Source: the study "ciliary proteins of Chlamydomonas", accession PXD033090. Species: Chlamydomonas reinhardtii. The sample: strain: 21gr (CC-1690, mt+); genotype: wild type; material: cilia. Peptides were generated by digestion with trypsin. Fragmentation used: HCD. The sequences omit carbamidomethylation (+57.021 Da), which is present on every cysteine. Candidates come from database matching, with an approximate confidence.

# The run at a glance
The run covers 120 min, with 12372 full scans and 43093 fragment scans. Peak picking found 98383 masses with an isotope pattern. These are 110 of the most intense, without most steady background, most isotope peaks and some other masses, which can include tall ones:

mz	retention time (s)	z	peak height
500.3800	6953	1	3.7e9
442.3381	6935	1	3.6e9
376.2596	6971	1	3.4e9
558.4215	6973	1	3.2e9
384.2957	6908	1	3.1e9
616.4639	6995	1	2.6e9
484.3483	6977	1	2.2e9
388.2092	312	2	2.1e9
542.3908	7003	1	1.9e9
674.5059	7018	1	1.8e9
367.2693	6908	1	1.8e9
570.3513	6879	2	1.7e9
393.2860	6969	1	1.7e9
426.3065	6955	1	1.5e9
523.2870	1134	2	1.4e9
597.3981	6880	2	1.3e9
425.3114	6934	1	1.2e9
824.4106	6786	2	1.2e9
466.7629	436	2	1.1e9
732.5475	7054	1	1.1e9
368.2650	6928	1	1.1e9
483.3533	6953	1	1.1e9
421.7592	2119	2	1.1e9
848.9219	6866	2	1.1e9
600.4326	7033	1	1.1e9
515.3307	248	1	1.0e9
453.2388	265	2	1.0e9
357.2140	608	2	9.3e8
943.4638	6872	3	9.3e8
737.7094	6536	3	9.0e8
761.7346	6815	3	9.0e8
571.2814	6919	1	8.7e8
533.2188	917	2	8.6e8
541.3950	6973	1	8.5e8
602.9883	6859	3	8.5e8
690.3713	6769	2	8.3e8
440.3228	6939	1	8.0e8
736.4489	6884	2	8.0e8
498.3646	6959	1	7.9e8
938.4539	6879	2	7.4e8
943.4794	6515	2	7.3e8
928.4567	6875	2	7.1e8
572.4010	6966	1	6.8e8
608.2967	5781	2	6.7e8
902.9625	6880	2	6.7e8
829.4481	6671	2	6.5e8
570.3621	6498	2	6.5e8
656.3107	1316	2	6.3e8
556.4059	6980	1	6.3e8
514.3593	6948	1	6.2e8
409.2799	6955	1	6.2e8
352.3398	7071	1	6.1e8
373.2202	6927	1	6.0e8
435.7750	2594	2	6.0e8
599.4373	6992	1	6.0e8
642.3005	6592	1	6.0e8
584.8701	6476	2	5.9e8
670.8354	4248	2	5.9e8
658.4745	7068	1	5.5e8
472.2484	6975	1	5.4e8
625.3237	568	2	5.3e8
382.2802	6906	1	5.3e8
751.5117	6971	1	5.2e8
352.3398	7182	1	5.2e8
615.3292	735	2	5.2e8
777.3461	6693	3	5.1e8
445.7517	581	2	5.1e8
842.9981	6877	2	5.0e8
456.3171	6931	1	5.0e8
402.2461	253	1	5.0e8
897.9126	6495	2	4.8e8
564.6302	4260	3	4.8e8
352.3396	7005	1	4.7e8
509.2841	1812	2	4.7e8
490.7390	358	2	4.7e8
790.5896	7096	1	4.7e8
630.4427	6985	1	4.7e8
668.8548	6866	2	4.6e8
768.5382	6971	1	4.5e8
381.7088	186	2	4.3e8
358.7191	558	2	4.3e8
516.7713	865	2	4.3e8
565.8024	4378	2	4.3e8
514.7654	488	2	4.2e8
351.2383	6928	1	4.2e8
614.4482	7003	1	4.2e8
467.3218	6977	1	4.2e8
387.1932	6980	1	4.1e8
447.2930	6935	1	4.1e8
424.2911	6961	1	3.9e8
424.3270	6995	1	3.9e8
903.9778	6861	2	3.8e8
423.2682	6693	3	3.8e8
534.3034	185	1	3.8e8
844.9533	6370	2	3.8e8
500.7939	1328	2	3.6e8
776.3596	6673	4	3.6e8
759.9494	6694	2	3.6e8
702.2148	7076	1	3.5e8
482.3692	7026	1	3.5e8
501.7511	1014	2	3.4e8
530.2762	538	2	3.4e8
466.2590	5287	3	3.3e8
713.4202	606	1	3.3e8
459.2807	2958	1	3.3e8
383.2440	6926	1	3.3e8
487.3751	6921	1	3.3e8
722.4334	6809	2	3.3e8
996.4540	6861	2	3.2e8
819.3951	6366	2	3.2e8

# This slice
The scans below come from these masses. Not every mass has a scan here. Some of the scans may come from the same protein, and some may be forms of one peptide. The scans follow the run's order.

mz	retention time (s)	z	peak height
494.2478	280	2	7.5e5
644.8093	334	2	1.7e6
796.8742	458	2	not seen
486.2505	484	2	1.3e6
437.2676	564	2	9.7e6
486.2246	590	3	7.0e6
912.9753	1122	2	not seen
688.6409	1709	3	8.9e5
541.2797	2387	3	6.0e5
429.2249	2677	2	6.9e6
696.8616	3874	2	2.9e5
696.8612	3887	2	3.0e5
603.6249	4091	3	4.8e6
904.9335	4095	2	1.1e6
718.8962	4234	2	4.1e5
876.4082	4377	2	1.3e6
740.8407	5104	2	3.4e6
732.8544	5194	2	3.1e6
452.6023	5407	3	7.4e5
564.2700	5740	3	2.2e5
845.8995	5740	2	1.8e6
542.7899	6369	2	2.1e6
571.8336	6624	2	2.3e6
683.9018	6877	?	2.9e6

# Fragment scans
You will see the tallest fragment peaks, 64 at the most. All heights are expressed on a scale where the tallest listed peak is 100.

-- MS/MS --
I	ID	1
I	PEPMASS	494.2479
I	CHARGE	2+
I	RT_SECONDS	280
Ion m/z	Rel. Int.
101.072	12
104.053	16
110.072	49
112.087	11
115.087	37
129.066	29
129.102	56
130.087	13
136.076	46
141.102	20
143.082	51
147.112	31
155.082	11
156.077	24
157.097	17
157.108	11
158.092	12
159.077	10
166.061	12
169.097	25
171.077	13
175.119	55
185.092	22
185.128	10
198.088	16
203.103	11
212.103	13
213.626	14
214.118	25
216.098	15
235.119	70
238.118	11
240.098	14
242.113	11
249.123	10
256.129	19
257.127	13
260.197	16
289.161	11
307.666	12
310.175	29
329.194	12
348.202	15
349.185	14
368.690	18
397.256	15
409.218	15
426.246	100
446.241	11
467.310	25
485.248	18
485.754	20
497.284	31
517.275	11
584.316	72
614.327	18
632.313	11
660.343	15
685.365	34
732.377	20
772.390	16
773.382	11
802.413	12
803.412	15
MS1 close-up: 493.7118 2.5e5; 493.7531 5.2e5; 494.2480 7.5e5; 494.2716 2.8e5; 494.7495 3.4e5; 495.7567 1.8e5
Top candidate: AGSSTSAPPGR
ID confidence: firm, 99%
From: Uncharacterized protein (CHLRE_06g289600v5, A0A2K3DQB5)
Peak annotations:
* 101.072 = a2
* 112.087 = imm. R-17
* 129.066 = b2
* 157.108 = y1-18
* 158.092 = y1-17
* 175.119 = y1
* 198.088 = b3-18
* 216.098 = b3
* 238.118 = int SAP-18
* 256.129 = int SAP
* 329.194 = y3
* 409.218 = y4-17
* 426.246 = y4
* 497.284 = y5
* 584.316 = y6
* 685.365 = y7
* 772.390 = y8

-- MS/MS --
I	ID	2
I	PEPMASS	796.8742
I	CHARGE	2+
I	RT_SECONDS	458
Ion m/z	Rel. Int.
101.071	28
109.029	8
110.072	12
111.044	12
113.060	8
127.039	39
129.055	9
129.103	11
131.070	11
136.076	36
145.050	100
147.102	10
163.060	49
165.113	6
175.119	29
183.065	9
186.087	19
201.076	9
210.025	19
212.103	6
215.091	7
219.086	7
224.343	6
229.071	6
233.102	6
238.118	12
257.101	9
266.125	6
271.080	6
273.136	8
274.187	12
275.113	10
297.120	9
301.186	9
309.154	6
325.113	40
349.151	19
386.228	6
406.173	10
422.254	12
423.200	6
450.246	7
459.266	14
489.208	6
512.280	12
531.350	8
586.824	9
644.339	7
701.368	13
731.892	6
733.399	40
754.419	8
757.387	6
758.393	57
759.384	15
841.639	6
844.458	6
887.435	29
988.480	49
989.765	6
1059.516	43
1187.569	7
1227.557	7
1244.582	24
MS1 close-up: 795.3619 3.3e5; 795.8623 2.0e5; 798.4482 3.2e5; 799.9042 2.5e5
Top candidate: YGQGQATEGGGQGQVR
ID confidence: firm, 99%
From: Uncharacterized protein (CHLRE_06g289600v5, A0A2K3DQB5)
Peak annotations:
* 101.071 = imm. Q
* 136.076 = imm. Y
* 175.119 = y1
* 274.187 = y2
* 349.151 = b3
* 406.173 = b4
* 459.266 = y4
* 644.339 = y6
* 701.368 = y7
* 758.393 = y8
* 887.435 = y9
* 988.480 = y10
* 1059.516 = y11
* 1187.569 = y12
* 1227.557 = y13-17
* 1244.582 = y13

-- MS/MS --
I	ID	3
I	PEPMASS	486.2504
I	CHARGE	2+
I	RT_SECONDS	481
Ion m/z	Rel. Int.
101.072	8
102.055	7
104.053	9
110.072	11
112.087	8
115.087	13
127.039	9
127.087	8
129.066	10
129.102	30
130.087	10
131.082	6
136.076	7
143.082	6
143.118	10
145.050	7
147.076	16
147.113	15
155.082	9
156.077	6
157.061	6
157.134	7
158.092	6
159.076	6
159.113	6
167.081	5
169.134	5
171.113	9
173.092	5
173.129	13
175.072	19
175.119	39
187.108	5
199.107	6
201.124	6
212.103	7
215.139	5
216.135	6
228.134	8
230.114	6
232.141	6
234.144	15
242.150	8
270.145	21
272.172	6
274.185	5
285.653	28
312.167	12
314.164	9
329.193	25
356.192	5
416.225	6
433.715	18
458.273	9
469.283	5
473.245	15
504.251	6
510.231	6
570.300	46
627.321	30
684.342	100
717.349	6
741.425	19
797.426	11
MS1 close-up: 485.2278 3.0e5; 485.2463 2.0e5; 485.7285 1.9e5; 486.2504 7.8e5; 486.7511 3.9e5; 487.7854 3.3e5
Top candidate: SSLGGPGSPGR
ID confidence: firm, 99%
From: Uncharacterized protein (CHLRE_06g289600v5, A0A2K3DQB5)
Peak annotations:
* 112.087 = imm. R-17
* 127.087 = int GP-28
* 143.118 = int LG-28
* 147.076 = a2
* 155.082 = int GP
* 157.061 = b2-18
* 158.092 = y1-17
* 171.113 = int LG
* 173.129 = int SL-28
* 175.072 = b2
* 175.119 = y1
* 201.124 = int SL
* 212.103 = int GGP
* 228.134 = int LGG
* 232.141 = y2
* 270.145 = b3-18
* 285.653 = y6(2+)
* 312.167 = y3-17
* 314.164 = y7(2+)
* 329.193 = y3
* 416.225 = y4
* 473.245 = y5
* 570.300 = y6
* 627.321 = y7
* 684.342 = y8
* 797.426 = y9

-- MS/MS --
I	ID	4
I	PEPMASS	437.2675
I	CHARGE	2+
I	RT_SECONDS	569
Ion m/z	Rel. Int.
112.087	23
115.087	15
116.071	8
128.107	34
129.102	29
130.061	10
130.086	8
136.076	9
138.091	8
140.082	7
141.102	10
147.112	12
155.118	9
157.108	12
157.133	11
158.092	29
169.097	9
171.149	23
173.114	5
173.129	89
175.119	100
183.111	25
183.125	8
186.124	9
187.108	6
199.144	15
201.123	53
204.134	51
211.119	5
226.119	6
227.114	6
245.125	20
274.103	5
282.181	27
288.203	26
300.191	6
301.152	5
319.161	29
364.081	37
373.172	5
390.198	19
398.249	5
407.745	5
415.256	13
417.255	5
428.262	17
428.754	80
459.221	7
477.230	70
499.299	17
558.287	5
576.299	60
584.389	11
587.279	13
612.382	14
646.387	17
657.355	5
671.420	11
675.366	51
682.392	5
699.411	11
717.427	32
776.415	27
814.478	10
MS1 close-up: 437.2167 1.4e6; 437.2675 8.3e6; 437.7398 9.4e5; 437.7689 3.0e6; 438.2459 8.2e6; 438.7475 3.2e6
Top candidate: RAGLTLSR
ID confidence: firm, 99%
From: Uncharacterized protein (CHLRE_03g200700v5, A0A2K3DZF0)
Peak annotations:
* 112.087 = imm. R-17
* 157.108 = y1-18
* 158.092 = y1-17
* 175.119 = y1
* 211.119 = b2-17
* 245.125 = y2-17
* 398.249 = b4
* 415.256 = int LTLS
* 428.262 = parent-18(2+)
* 428.754 = parent-17(2+)
* 499.299 = b5
* 584.389 = a6
* 612.382 = b6
* 646.387 = y6
* 671.420 = a7
* 682.392 = b7-17
* 699.411 = b7
* 717.427 = y7
Probably mixed in: VTVVSADGK, charge 2, m/z 438.25; its peaks: y1 147.112, b2 201.123, y2 204.134, b3 300.191, y3 319.161, y4 390.198, y5 477.230, y6 576.299, y7 675.366, y8 776.415

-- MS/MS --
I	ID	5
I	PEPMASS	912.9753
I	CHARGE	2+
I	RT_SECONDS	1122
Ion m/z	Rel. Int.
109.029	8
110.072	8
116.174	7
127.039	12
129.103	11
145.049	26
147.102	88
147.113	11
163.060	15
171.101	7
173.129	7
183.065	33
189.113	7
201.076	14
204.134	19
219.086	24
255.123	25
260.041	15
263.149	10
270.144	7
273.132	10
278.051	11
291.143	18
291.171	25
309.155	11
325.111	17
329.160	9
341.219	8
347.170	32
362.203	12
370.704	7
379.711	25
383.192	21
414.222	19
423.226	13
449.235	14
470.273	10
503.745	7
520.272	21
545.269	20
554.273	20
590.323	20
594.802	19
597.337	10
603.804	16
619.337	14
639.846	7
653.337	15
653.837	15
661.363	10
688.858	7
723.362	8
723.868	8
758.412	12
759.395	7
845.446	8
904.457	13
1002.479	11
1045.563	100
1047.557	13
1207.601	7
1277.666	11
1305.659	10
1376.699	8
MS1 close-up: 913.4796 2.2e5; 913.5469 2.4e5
Top candidate: LAERPHCAATVVASASGK
ID confidence: firm, 99%
From: Glutathione S-transferase (CHLRE_15g636800v5, A0A2K3CWI8)
Peak annotations:
* 110.072 = imm. H
* 129.103 = y1-18
* 147.113 = y1
* 204.134 = y2
* 291.171 = y3
* 362.203 = y4
* 449.235 = y5
* 470.273 = b4
* 503.745 = b9(2+)
* 520.272 = y6
* 545.269 = b10-18(2+)
* 554.273 = b10(2+)
* 594.802 = b11-18(2+)
* 603.804 = b11(2+)
* 619.337 = y7
* 653.337 = b12(2+)
* 653.837 = b12(2+) isotope
* 688.858 = b13(2+)
* 723.362 = b14-18(2+)
* 723.868 = b14-17(2+)
* 904.457 = parent-17(2+)
* 1305.659 = b12
* 1376.699 = b13

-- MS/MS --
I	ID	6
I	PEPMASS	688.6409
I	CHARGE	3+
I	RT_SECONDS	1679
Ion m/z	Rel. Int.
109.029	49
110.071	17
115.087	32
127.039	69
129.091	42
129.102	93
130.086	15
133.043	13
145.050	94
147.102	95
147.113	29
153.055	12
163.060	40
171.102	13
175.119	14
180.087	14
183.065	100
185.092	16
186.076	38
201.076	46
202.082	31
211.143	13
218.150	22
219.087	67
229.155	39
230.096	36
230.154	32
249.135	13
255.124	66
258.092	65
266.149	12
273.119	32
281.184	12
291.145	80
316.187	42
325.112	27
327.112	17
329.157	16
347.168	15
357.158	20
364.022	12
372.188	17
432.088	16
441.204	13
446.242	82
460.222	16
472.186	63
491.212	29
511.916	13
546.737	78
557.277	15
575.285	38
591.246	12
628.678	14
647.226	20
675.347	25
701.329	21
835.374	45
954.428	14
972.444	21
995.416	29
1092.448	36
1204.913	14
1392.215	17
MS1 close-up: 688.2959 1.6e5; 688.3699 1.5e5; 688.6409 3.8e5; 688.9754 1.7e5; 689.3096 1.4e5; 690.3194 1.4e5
Top candidate: TKPCVDPSSPCCTQPMAK
ID confidence: firm, 99%
From: Pherophorin domain-containing protein (CHLRE_17g710300v5, A0A2K3CPL3)
Peak annotations:
* 129.102 = y1-18
* 130.086 = y1-17
* 133.043 = imm. C(cam)
* 147.113 = y1
* 218.150 = y2
* 230.154 = b2
* 357.158 = int PCV
* 446.242 = y4
* 472.186 = int PCVD
* 546.737 = y9(2+)
* 557.277 = y5-17
* 647.226 = int PCCTQ
* 675.347 = y6
* 701.329 = b6
* 835.374 = y7
* 954.428 = b9-18
* 972.444 = b9
* 995.416 = y8
* 1092.448 = y9

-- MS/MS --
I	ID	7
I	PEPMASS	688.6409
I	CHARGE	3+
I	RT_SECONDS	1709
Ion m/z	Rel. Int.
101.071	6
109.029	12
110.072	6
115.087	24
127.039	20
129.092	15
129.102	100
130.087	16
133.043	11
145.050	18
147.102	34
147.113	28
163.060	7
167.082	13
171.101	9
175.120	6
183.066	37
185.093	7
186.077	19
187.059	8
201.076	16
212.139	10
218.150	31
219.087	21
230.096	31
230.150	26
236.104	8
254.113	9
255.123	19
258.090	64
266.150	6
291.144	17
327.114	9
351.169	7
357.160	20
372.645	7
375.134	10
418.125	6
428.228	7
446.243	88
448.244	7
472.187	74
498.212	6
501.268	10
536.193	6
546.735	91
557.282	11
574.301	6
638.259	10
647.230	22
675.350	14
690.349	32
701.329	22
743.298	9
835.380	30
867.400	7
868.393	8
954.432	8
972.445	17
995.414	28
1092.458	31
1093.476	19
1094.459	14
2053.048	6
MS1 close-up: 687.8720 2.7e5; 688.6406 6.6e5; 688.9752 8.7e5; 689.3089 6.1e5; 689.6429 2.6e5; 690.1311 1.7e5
Same precursor as scan 6. Shared peaks include scan 6's y1, y2, y4, y6, y7, y8, y9 and y9(2+).
Top candidate: TKPCVDPSSPCCTQPMAK
ID confidence: firm, 99%
From: Pherophorin domain-containing protein (CHLRE_17g710300v5, A0A2K3CPL3)
Peak annotations:
* 101.071 = imm. Q
* 129.102 = y1-18
* 130.087 = y1-17
* 133.043 = imm. C(cam)
* 147.113 = y1
* 212.139 = b2-18
* 218.150 = y2
* 230.150 = b2
* 351.169 = b6(2+)
* 357.160 = int PCV
* 375.134 = int CVD
* 418.125 = int PCC
* 446.243 = y4
* 472.187 = int PCVD
* 498.212 = y8(2+)
* 546.735 = y9(2+)
* 574.301 = y5
* 647.230 = int PCCTQ
* 675.350 = y6
* 701.329 = b6
* 835.380 = y7
* 867.400 = b8-18
* 868.393 = b8-17
* 954.432 = b9-18
* 972.445 = b9
* 995.414 = y8
* 1092.458 = y9

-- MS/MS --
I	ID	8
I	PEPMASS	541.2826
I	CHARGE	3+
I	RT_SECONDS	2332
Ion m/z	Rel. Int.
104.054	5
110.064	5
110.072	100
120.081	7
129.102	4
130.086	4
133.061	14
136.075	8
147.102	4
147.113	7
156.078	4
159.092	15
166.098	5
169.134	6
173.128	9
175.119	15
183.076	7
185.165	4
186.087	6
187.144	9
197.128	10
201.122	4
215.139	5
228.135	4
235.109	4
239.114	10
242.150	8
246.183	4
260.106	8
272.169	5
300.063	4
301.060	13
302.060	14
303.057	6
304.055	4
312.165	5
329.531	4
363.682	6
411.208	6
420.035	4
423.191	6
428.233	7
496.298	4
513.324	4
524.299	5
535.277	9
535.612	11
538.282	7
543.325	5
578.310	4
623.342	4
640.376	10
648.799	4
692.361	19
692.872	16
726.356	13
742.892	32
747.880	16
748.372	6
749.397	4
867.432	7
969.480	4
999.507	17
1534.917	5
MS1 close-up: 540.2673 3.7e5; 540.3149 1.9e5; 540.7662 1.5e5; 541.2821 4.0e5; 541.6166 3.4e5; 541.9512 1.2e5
Top candidate: HTVERPMMPPGTIR
ID confidence: firm, 99%
From: Uncharacterized protein (CHLRE_03g200700v5, A0A2K3DZF0)
Peak annotations:
* 104.054 = imm. M
* 110.072 = imm. H
* 173.128 = int TV-28
* 175.119 = y1
* 187.144 = int TI-28
* 197.128 = int TI-18
* 201.122 = int TV
* 215.139 = int TI
* 239.114 = b2
* 272.169 = y5(2+)
* 312.165 = b5(2+)
* 535.277 = parent-18(3+)
* 535.612 = parent-17(3+)
* 543.325 = y5
* 578.310 = y10(2+)
* 623.342 = y6-17
* 640.376 = y6
* 692.361 = y12(2+)
* 742.892 = y13(2+)
* 999.507 = y9

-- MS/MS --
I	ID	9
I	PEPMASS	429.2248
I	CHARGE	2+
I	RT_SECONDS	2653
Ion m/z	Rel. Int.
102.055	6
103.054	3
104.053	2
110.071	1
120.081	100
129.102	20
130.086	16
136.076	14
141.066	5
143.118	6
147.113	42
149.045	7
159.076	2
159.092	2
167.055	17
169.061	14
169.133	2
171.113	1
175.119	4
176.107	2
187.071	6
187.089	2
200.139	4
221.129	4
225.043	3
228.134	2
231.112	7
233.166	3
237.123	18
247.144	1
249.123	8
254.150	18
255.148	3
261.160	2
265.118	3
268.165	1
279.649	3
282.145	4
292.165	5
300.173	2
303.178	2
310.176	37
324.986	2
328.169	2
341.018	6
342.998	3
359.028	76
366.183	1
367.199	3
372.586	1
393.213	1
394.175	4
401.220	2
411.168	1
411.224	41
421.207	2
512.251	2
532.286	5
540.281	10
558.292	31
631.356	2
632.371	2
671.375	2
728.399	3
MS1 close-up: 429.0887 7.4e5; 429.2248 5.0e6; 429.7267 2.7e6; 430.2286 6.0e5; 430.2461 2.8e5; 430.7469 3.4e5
Top candidate: EGIFTYK
ID confidence: firm, 99%
From: Uncharacterized protein (CHLRE_03g200700v5, A0A2K3DZF0)
Peak annotations:
* 102.055 = a1
* 120.081 = imm. F
* 129.102 = y1-18
* 130.086 = y1-17
* 136.076 = imm. Y
* 143.118 = int GI-28
* 147.113 = y1
* 159.076 = a2
* 169.061 = b2-18
* 171.113 = int GI
* 187.071 = b2
* 221.129 = int FT-28
* 231.112 = int FT-18
* 233.166 = int IF-28
* 237.123 = int TY-28
* 249.123 = int FT
* 261.160 = int IF
* 265.118 = int TY
* 279.649 = y4(2+)
* 282.145 = b3-18
* 292.165 = y2-18
* 310.176 = y2
* 393.213 = y3-18
* 411.224 = y3
* 540.281 = y4-18
* 558.292 = y4
* 671.375 = y5
* 728.399 = y6

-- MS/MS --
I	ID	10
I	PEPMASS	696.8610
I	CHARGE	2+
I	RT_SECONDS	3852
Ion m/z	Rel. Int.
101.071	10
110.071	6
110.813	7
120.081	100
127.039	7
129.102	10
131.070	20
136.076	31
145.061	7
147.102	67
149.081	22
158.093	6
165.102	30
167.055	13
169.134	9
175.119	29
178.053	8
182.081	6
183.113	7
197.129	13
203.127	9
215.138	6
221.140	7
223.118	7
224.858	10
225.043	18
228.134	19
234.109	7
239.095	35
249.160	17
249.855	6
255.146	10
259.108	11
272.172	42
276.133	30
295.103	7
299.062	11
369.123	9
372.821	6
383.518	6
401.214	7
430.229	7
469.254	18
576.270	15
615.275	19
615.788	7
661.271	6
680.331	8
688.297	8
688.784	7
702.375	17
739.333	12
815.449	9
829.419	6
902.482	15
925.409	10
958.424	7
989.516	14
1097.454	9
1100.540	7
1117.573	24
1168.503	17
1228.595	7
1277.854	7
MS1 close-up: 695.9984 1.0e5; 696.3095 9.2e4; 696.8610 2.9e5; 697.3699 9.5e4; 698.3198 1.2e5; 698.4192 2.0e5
Top candidate: FQQSSLSLTEPR
ID confidence: firm, 99%
From: Uncharacterized protein (CHLRE_06g289600v5, A0A2K3DQB5)
Peak annotations:
* 101.071 = imm. Q
* 120.081 = imm. F
* 158.093 = y1-17
* 175.119 = y1
* 255.146 = y2-17
* 259.108 = b2-17
* 272.172 = y2
* 276.133 = b2
* 401.214 = y3
* 702.375 = y6
* 815.449 = y7
* 902.482 = y8
* 989.516 = y9
* 1100.540 = y10-17
* 1117.573 = y10
* 1228.595 = y11-17

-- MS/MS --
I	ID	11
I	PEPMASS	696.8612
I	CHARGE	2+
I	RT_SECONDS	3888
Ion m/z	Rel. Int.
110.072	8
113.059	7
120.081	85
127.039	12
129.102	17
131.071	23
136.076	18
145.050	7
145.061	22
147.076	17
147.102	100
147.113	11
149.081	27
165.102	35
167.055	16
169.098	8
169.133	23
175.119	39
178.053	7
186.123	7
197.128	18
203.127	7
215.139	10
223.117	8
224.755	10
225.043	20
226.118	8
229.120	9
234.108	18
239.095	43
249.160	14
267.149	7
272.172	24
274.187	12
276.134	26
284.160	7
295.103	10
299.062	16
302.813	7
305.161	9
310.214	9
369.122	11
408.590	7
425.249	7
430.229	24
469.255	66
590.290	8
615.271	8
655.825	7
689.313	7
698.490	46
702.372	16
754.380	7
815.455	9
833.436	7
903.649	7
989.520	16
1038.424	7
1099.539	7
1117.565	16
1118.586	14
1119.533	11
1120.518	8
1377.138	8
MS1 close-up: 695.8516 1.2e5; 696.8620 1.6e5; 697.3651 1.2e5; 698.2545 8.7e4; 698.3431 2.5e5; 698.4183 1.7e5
Same precursor as scan 10. Shared peaks include scan 10's b2, y1, y2, y6, y7, y9 and y10.
Top candidate: FQQSSLSLTEPR
ID confidence: firm, 99%
From: Uncharacterized protein (CHLRE_06g289600v5, A0A2K3DQB5)
Peak annotations:
* 120.081 = imm. F
* 175.119 = y1
* 272.172 = y2
* 276.134 = b2
* 702.372 = y6
* 815.455 = y7
* 989.520 = y9
* 1117.565 = y10

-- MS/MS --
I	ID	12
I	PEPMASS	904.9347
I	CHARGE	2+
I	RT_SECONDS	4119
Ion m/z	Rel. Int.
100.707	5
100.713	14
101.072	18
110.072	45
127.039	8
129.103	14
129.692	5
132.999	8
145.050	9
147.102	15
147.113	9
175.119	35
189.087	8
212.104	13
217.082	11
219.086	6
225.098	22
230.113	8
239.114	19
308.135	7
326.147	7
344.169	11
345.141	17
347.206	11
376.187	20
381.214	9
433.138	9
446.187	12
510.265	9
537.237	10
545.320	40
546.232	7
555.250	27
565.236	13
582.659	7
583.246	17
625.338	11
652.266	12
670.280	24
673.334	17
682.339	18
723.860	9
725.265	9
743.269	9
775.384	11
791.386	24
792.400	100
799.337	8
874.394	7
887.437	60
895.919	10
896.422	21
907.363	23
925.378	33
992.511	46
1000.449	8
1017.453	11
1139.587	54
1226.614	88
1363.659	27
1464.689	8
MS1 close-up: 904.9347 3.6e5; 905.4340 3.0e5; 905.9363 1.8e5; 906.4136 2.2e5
Top candidate: SEQTHSFSLPNAYTAR
ID confidence: firm, 99%
From: Uncharacterized protein (CHLRE_03g200700v5, A0A2K3DZF0)
Peak annotations:
* 101.072 = imm. Q
* 110.072 = imm. H
* 175.119 = y1
* 189.087 = a2
* 212.104 = int PN
* 217.082 = b2
* 225.098 = int HS
* 230.113 = int QT
* 239.114 = int TH
* 308.135 = int THS-18
* 326.147 = int THS
* 345.141 = b3
* 347.206 = y3
* 446.187 = b4
* 510.265 = y4
* 555.250 = a5
* 565.236 = b5-18
* 583.246 = b5
* 652.266 = b6-18
* 670.280 = b6
* 673.334 = y12-18(2+)
* 682.339 = y12(2+)
* 723.860 = y13-18(2+)
* 775.384 = y7-17
* 792.400 = y7
* 799.337 = b7-18
* 895.919 = parent-18(2+)
* 896.422 = parent-17(2+)
* 992.511 = y9
* 1000.449 = b9-17
* 1017.453 = b9
* 1139.587 = y10
* 1226.614 = y11
* 1363.659 = y12

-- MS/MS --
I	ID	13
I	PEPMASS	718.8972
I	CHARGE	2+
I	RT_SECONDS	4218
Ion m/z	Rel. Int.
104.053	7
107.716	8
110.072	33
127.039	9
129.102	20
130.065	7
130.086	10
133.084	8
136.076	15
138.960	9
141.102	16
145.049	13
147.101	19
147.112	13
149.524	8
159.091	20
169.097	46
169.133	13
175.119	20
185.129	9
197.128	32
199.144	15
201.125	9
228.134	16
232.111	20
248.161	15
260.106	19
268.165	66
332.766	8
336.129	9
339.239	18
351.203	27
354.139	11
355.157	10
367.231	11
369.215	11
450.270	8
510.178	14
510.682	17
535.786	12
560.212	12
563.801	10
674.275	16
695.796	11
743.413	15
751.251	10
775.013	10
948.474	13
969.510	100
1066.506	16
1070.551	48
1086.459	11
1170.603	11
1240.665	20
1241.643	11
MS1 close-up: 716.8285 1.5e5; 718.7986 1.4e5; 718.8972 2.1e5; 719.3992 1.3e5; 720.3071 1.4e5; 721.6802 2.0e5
Top candidate: VPAVTPEQVAAQAR
ID confidence: good, 90%
From: Uncharacterized protein (CHLRE_04g230242v5, A0A2K3DUW3)
Peak annotations:
* 169.133 = a2
* 175.119 = y1
* 197.128 = b2
* 268.165 = b3
* 339.239 = a4
* 367.231 = b4
* 369.215 = int PAVT
* 450.270 = b5-18
* 535.786 = y10(2+)
* 743.413 = y7
* 969.510 = y9
* 1070.551 = y10
* 1240.665 = y12

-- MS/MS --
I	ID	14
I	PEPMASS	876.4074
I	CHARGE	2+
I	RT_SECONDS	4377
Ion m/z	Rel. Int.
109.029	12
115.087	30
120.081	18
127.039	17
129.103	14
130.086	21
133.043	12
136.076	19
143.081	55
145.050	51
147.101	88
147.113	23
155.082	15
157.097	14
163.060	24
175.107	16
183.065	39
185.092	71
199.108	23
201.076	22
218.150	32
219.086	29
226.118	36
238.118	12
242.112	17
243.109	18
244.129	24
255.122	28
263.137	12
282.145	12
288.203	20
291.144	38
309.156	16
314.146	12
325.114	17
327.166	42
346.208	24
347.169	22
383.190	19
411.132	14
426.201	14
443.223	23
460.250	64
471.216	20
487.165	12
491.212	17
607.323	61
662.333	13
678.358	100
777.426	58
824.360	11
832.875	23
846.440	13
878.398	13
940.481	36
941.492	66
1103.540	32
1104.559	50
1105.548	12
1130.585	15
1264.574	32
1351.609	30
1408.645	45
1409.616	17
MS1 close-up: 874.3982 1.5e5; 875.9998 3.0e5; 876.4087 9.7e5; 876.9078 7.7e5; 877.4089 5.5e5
Top candidate: AATTGSCYYVAFNQAK
ID confidence: firm, 99%
From: Pherophorin domain-containing protein (CHLRE_17g710300v5, A0A2K3CPL3)
Peak annotations:
* 115.087 = a2
* 120.081 = imm. F
* 129.103 = y1-18
* 130.086 = y1-17
* 133.043 = imm. C(cam)
* 136.076 = imm. Y
* 143.081 = b2
* 147.113 = y1
* 218.150 = y2
* 226.118 = b3-18
* 244.129 = b3
* 314.146 = int NQA
* 327.166 = b4-18
* 346.208 = y3
* 411.132 = int SCY
* 426.201 = int YYV
* 443.223 = y4-17
* 460.250 = y4
* 471.216 = b6-18
* 487.165 = int CYY
* 607.323 = y5
* 678.358 = y6
* 777.426 = y7
* 940.481 = y8
* 1103.540 = y9

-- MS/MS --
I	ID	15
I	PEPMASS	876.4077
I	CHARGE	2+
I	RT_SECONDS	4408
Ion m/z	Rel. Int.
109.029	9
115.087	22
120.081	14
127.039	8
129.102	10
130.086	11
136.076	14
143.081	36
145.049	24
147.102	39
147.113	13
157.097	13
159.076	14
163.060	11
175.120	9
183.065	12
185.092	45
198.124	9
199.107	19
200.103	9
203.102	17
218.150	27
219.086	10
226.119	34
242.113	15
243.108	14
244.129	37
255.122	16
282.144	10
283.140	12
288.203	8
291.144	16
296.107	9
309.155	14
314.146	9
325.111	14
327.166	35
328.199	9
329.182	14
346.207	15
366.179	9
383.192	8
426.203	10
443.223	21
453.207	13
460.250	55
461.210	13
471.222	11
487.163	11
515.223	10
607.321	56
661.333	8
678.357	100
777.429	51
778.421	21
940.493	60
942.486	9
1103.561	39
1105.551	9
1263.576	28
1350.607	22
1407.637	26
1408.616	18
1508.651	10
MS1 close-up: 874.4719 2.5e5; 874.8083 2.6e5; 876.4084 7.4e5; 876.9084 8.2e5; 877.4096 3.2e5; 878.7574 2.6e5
The same precursor as scan 14. Recurring here: that scan's y2, y3, y4, y5, y6, y7, y8 and y9.
Top candidate: AATTGSCYYVAFNQAK
ID confidence: firm, 99%
From: Pherophorin domain-containing protein (CHLRE_17g710300v5, A0A2K3CPL3)
Peak annotations:
* 115.087 = a2
* 120.081 = imm. F
* 129.102 = y1-18
* 130.086 = y1-17
* 136.076 = imm. Y
* 143.081 = b2
* 147.113 = y1
* 159.076 = int TG
* 185.092 = int TT-18
* 200.103 = int QA
* 203.102 = int TT
* 218.150 = y2
* 226.119 = b3-18
* 243.108 = int NQ
* 244.129 = b3
* 314.146 = int NQA
* 327.166 = b4-18
* 328.199 = y3-18
* 329.182 = y3-17
* 346.207 = y3
* 426.203 = int YYV
* 443.223 = y4-17
* 460.250 = y4
* 471.222 = b6-18
* 487.163 = int CYY
* 607.321 = y5
* 661.333 = y6-17
* 678.357 = y6
* 777.429 = y7
* 940.493 = y8
* 1103.561 = y9
* 1263.576 = y10
* 1350.607 = y11
* 1407.637 = y12

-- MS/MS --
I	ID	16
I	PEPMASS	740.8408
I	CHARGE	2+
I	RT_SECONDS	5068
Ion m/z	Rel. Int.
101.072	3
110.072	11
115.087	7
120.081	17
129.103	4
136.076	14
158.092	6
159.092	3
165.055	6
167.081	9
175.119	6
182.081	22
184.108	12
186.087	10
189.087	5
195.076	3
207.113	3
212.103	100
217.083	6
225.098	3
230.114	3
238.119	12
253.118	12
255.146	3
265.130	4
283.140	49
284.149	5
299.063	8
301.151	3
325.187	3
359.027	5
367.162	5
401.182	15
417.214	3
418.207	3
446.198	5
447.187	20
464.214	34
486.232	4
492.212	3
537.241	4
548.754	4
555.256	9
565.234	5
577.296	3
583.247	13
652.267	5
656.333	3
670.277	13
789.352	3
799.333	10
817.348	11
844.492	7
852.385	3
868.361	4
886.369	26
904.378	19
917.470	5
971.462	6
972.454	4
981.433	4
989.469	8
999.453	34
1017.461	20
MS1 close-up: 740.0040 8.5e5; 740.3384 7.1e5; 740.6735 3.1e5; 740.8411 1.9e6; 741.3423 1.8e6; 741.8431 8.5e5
Against scan 12, the neutral mass is about 328.19 Da lighter. The peaks in common include scan 12's b2, b5, b6 and b9. Moved by the same mass: scan 12's y4 to 182.081 (y1 here), y7 to 464.214 (y4 here).
Top candidate: SEQTHSFSLPNAY
ID confidence: firm, 99%
From: Uncharacterized protein (CHLRE_03g200700v5, A0A2K3DZF0)
Peak annotations:
* 101.072 = imm. Q
* 110.072 = imm. H
* 120.081 = imm. F
* 136.076 = imm. Y
* 158.092 = int NA-28
* 182.081 = y1
* 184.108 = int PN-28
* 186.087 = int NA
* 189.087 = a2
* 212.103 = int PN
* 217.083 = b2
* 225.098 = int HS
* 230.114 = int QT
* 253.118 = y2
* 283.140 = int PNA
* 325.187 = int LPN
* 367.162 = y3
* 447.187 = y4-17
* 464.214 = y4
* 548.754 = b10-18(2+)
* 555.256 = a5
* 565.234 = b5-18
* 577.296 = y5
* 583.247 = b5
* 652.267 = b6-18
* 670.277 = b6
* 789.352 = a7
* 799.333 = b7-18
* 817.348 = b7
* 886.369 = b8-18
* 904.378 = b8
* 989.469 = a9
* 999.453 = b9-18
* 1017.461 = b9

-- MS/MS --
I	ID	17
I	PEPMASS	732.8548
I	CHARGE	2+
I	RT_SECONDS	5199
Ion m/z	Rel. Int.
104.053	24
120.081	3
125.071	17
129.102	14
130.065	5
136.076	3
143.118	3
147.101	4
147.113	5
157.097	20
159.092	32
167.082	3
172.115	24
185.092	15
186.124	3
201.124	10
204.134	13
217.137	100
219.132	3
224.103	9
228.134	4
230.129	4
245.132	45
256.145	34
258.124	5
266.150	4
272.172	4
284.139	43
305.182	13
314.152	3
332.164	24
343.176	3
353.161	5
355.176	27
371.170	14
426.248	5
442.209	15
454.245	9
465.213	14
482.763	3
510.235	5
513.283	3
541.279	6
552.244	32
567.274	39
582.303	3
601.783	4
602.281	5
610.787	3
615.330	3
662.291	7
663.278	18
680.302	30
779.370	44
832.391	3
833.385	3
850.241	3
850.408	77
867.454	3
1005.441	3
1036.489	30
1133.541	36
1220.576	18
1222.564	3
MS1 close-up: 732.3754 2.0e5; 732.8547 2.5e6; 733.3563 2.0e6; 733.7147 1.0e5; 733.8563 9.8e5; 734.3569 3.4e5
Top candidate: MLSPWAVQSCTGK
ID confidence: firm, 99%
From: Pherophorin domain-containing protein (CHLRE_17g710300v5, A0A2K3CPL3)
Peak annotations:
* 104.053 = imm. M
* 129.102 = y1-18
* 147.113 = y1
* 157.097 = int SP-28
* 159.092 = imm. W
* 167.082 = int SP-18
* 185.092 = int SP
* 186.124 = y2-18
* 201.124 = int LS
* 204.134 = y2
* 217.137 = a2
* 228.134 = int VQ
* 230.129 = int WA-28
* 245.132 = b2
* 256.145 = int PW-28
* 258.124 = int WA
* 284.139 = int PW
* 305.182 = y3
* 314.152 = b3-18
* 332.164 = b3
* 353.161 = int SPW-18
* 355.176 = int PWA
* 371.170 = int SPW
* 442.209 = int SPWA
* 454.245 = int PWAV
* 465.213 = y4
* 510.235 = y9-17(2+)
* 552.244 = y5
* 567.274 = y10(2+)
* 582.303 = int PWAVQ
* 601.783 = y11-18(2+)
* 602.281 = y11-17(2+)
* 610.787 = y11(2+)
* 662.291 = y6-18
* 663.278 = y6-17
* 680.302 = y6
* 779.370 = y7
* 832.391 = y8-18
* 833.385 = y8-17
* 850.408 = y8
* 1036.489 = y9
* 1133.541 = y10
* 1220.576 = y11

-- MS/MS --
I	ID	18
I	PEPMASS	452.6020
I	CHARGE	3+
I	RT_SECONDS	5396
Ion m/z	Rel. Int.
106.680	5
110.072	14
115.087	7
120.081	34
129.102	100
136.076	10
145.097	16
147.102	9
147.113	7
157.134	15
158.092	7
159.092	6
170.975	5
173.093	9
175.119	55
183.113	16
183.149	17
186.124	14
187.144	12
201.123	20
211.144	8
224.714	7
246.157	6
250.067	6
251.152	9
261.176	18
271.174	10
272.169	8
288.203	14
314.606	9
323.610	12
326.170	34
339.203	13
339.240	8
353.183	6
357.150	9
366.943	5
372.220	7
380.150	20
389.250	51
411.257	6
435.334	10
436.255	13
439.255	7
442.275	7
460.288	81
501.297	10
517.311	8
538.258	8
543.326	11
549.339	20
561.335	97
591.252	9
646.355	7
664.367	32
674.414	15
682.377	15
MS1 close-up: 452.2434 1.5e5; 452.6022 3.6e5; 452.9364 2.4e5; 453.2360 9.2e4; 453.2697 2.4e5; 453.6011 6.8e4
Top candidate: EVKPIDITATLR
ID confidence: firm, 99%
From: Intraflagellar transport protein 27 (IFT27, A8HN58)
Peak annotations:
* 145.097 = int TA-28
* 158.092 = y1-17
* 173.093 = int TA
* 175.119 = y1
* 183.149 = int PI-28
* 186.124 = y3-18(2+)
* 201.123 = a2
* 211.144 = int PI
* 271.174 = y2-17
* 272.169 = y5-18(2+)
* 288.203 = y2
* 326.170 = int PID
* 339.203 = b3-18
* 339.240 = int KPI
* 372.220 = y3-17
* 389.250 = y3
* 436.255 = b4-18
* 439.255 = int PIDI
* 442.275 = y4-18
* 460.288 = y4
* 543.326 = y5-18
* 549.339 = b5-18
* 561.335 = y5
* 664.367 = b6-18
* 674.414 = y6
* 682.377 = b6

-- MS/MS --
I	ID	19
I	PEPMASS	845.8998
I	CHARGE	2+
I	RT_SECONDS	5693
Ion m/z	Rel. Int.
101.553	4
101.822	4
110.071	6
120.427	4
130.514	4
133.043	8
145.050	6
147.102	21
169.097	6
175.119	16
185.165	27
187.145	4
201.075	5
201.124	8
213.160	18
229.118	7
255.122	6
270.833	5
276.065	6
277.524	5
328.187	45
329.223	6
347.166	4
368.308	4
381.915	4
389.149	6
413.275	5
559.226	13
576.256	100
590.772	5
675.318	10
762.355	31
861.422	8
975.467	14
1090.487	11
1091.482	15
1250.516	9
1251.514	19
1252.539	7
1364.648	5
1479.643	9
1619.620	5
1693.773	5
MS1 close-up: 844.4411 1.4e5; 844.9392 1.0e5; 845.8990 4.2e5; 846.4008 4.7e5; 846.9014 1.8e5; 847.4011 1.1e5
Top candidate: LVDLCDNVSVPGSCR
ID confidence: firm, 99%
From: Pherophorin domain-containing protein (CHLRE_17g710300v5, A0A2K3CPL3)
Peak annotations:
* 133.043 = imm. C(cam)
* 175.119 = y1
* 185.165 = a2
* 201.124 = int DL-28
* 213.160 = b2
* 229.118 = int DL
* 276.065 = int CD
* 328.187 = b3
* 389.149 = int DLC
* 559.226 = y5-17
* 576.256 = y5
* 675.318 = y6
* 762.355 = y7
* 861.422 = y8
* 975.467 = y9
* 1090.487 = y10
* 1091.482 = y10 isotope
* 1250.516 = y11

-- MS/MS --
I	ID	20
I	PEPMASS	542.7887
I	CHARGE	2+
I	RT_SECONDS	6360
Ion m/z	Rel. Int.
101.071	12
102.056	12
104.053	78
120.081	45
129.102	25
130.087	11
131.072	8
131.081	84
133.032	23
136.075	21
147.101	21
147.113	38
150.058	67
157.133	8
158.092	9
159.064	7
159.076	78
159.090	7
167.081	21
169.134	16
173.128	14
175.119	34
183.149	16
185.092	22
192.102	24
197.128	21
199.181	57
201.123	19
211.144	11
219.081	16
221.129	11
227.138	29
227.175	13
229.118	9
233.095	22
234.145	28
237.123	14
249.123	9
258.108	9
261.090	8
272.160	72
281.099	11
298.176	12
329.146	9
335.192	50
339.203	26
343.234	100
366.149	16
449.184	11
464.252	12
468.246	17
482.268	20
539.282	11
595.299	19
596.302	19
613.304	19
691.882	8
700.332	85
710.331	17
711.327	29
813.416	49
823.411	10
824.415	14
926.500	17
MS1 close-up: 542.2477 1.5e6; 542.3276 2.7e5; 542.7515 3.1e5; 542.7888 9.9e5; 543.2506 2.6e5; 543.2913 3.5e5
Top candidate: SALISMFTSK
ID confidence: firm, 99%
From: Intraflagellar transport protein 27 (IFT27, A8HN58)
Peak annotations:
* 104.053 = imm. M
* 120.081 = imm. F
* 129.102 = y1-18
* 130.087 = y1-17
* 131.081 = a2
* 147.113 = y1
* 159.076 = b2
* 173.128 = int IS-28
* 199.181 = int LI-28
* 201.123 = int IS
* 219.081 = int SM
* 221.129 = int FT-28
* 227.175 = int LI
* 234.145 = y2
* 249.123 = int FT
* 272.160 = b3
* 335.192 = y3
* 366.149 = int SMF
* 464.252 = y4-18
* 613.304 = y5
* 700.332 = y6
* 813.416 = y7
* 926.500 = y8

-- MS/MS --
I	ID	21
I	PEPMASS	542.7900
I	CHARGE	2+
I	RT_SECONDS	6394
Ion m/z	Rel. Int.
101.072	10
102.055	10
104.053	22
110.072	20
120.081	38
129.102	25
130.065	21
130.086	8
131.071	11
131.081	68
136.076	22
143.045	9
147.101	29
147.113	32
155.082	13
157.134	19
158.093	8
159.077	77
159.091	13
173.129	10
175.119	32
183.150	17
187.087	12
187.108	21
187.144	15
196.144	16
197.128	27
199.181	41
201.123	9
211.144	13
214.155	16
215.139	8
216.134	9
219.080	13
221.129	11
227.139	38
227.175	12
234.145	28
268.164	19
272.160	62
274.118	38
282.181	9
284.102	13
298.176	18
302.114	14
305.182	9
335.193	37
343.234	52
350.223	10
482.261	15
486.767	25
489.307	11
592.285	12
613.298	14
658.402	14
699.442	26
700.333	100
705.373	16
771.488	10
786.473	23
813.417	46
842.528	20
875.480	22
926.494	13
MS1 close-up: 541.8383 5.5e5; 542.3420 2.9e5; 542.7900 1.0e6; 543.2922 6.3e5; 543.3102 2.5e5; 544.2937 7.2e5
Same precursor as scan 20. Recurring here: that scan's b3, y1, y2, y3, y5, y6, y7 and y8.
Top candidate: SALISMFTSK
ID confidence: firm, 99%
From: Intraflagellar transport protein 27 (IFT27, A8HN58)
Peak annotations:
* 104.053 = imm. M
* 120.081 = imm. F
* 129.102 = y1-18
* 130.086 = y1-17
* 131.081 = a2
* 147.113 = y1
* 159.077 = b2
* 216.134 = y2-18
* 234.145 = y2
* 272.160 = b3
* 335.193 = y3
* 482.261 = y4
* 613.298 = y5
* 700.333 = y6
* 813.417 = y7
* 926.494 = y8

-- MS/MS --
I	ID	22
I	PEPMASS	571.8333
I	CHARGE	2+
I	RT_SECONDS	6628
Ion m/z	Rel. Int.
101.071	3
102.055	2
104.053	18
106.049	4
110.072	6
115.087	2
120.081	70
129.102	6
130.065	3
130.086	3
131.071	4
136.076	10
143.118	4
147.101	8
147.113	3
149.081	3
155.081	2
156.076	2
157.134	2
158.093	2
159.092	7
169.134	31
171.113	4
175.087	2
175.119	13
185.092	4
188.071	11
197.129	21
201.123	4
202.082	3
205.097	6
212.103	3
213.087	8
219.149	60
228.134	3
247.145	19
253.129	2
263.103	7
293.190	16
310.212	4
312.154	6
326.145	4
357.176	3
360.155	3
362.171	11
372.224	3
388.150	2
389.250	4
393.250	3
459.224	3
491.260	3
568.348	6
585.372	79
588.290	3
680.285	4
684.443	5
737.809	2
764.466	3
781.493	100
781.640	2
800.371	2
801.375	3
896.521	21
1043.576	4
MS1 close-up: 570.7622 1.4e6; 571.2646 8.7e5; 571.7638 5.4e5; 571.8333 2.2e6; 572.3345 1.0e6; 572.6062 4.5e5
Top candidate: VFDPVPVLTR
ID confidence: firm, 99%
From: Pherophorin domain-containing protein (CHLRE_17g710300v5, A0A2K3CPL3)
Peak annotations:
* 120.081 = imm. F
* 158.093 = y1-17
* 169.134 = int PV-28
* 175.119 = y1
* 185.092 = int DP-28
* 197.129 = int PV
* 213.087 = int DP
* 219.149 = a2
* 247.145 = b2
* 263.103 = int FD
* 293.190 = y5(2+)
* 310.212 = int PVL
* 312.154 = int DPV
* 360.155 = int FDP
* 362.171 = b3
* 372.224 = y3-17
* 389.250 = y3
* 393.250 = int PVPV
* 459.224 = b4
* 568.348 = y5-17
* 585.372 = y5
* 684.443 = y6
* 764.466 = y7-17
* 781.493 = y7
* 896.521 = y8

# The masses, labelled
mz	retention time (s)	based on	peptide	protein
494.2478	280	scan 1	AGSSTSAPPGR	Uncharacterized protein (A0A2K3DQB5)
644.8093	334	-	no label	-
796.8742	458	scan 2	YGQGQATEGGGQGQVR	Uncharacterized protein (A0A2K3DQB5)
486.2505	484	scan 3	SSLGGPGSPGR	Uncharacterized protein (A0A2K3DQB5)
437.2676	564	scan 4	RAGLTLSR	Uncharacterized protein (A0A2K3DZF0)
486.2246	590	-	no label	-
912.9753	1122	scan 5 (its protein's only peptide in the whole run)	LAERPHCAATVVASASGK	Glutathione S-transferase (A0A2K3CWI8) (rests on one peptide)
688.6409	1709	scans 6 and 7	TKPCVDPSSPCCTQPMAK	Pherophorin domain-containing protein (A0A2K3CPL3)
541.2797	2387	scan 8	HTVERPMMPPGTIR	Uncharacterized protein (A0A2K3DZF0)
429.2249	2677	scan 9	EGIFTYK	Uncharacterized protein (A0A2K3DZF0)
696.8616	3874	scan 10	FQQSSLSLTEPR	Uncharacterized protein (A0A2K3DQB5)
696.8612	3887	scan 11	FQQSSLSLTEPR	Uncharacterized protein (A0A2K3DQB5)
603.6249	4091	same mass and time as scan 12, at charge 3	SEQTHSFSLPNAYTAR	Uncharacterized protein (A0A2K3DZF0)
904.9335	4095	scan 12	SEQTHSFSLPNAYTAR	Uncharacterized protein (A0A2K3DZF0)
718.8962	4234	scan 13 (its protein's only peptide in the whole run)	VPAVTPEQVAAQAR	Uncharacterized protein (A0A2K3DUW3) (rests on one peptide)
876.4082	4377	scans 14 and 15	AATTGSCYYVAFNQAK	Pherophorin domain-containing protein (A0A2K3CPL3)
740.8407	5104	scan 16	SEQTHSFSLPNAY	Uncharacterized protein (A0A2K3DZF0)
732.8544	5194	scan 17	MLSPWAVQSCTGK	Pherophorin domain-containing protein (A0A2K3CPL3)
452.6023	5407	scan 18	EVKPIDITATLR	IFT27
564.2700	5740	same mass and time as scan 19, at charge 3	LVDLCDNVSVPGSCR	Pherophorin domain-containing protein (A0A2K3CPL3)
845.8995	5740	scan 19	LVDLCDNVSVPGSCR	Pherophorin domain-containing protein (A0A2K3CPL3)
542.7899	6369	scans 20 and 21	SALISMFTSK	IFT27
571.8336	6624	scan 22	VFDPVPVLTR	Pherophorin domain-containing protein (A0A2K3CPL3)
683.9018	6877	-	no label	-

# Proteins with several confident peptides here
- Scans 1, 2, 3, 10 and 11: 4 peptides of Uncharacterized protein (CHLRE_06g289600v5, A0A2K3DQB5). These scans cover residues 169-180, 467-477, 481-496 and 1498-1508 of its 1851 residues.
- Scans 4, 8, 9, 12 and 16: 5 peptides of Uncharacterized protein (CHLRE_03g200700v5, A0A2K3DZF0). These scans cover residues 36-42, 51-66, 87-100 and 161-168 of its 214 residues.
- Scans 6, 7, 14, 15, 17, 19 and 22: 5 peptides of Pherophorin domain-containing protein (CHLRE_17g710300v5, A0A2K3CPL3). These scans cover residues 182-196, 346-358, 622-631, 644-661 and 732-747 of its 763 residues.
- Scans 18, 20 and 21: 2 peptides of Intraflagellar transport protein 27 (IFT27, A8HN58). These scans cover residues 5-16 and 30-39 of its 204 residues.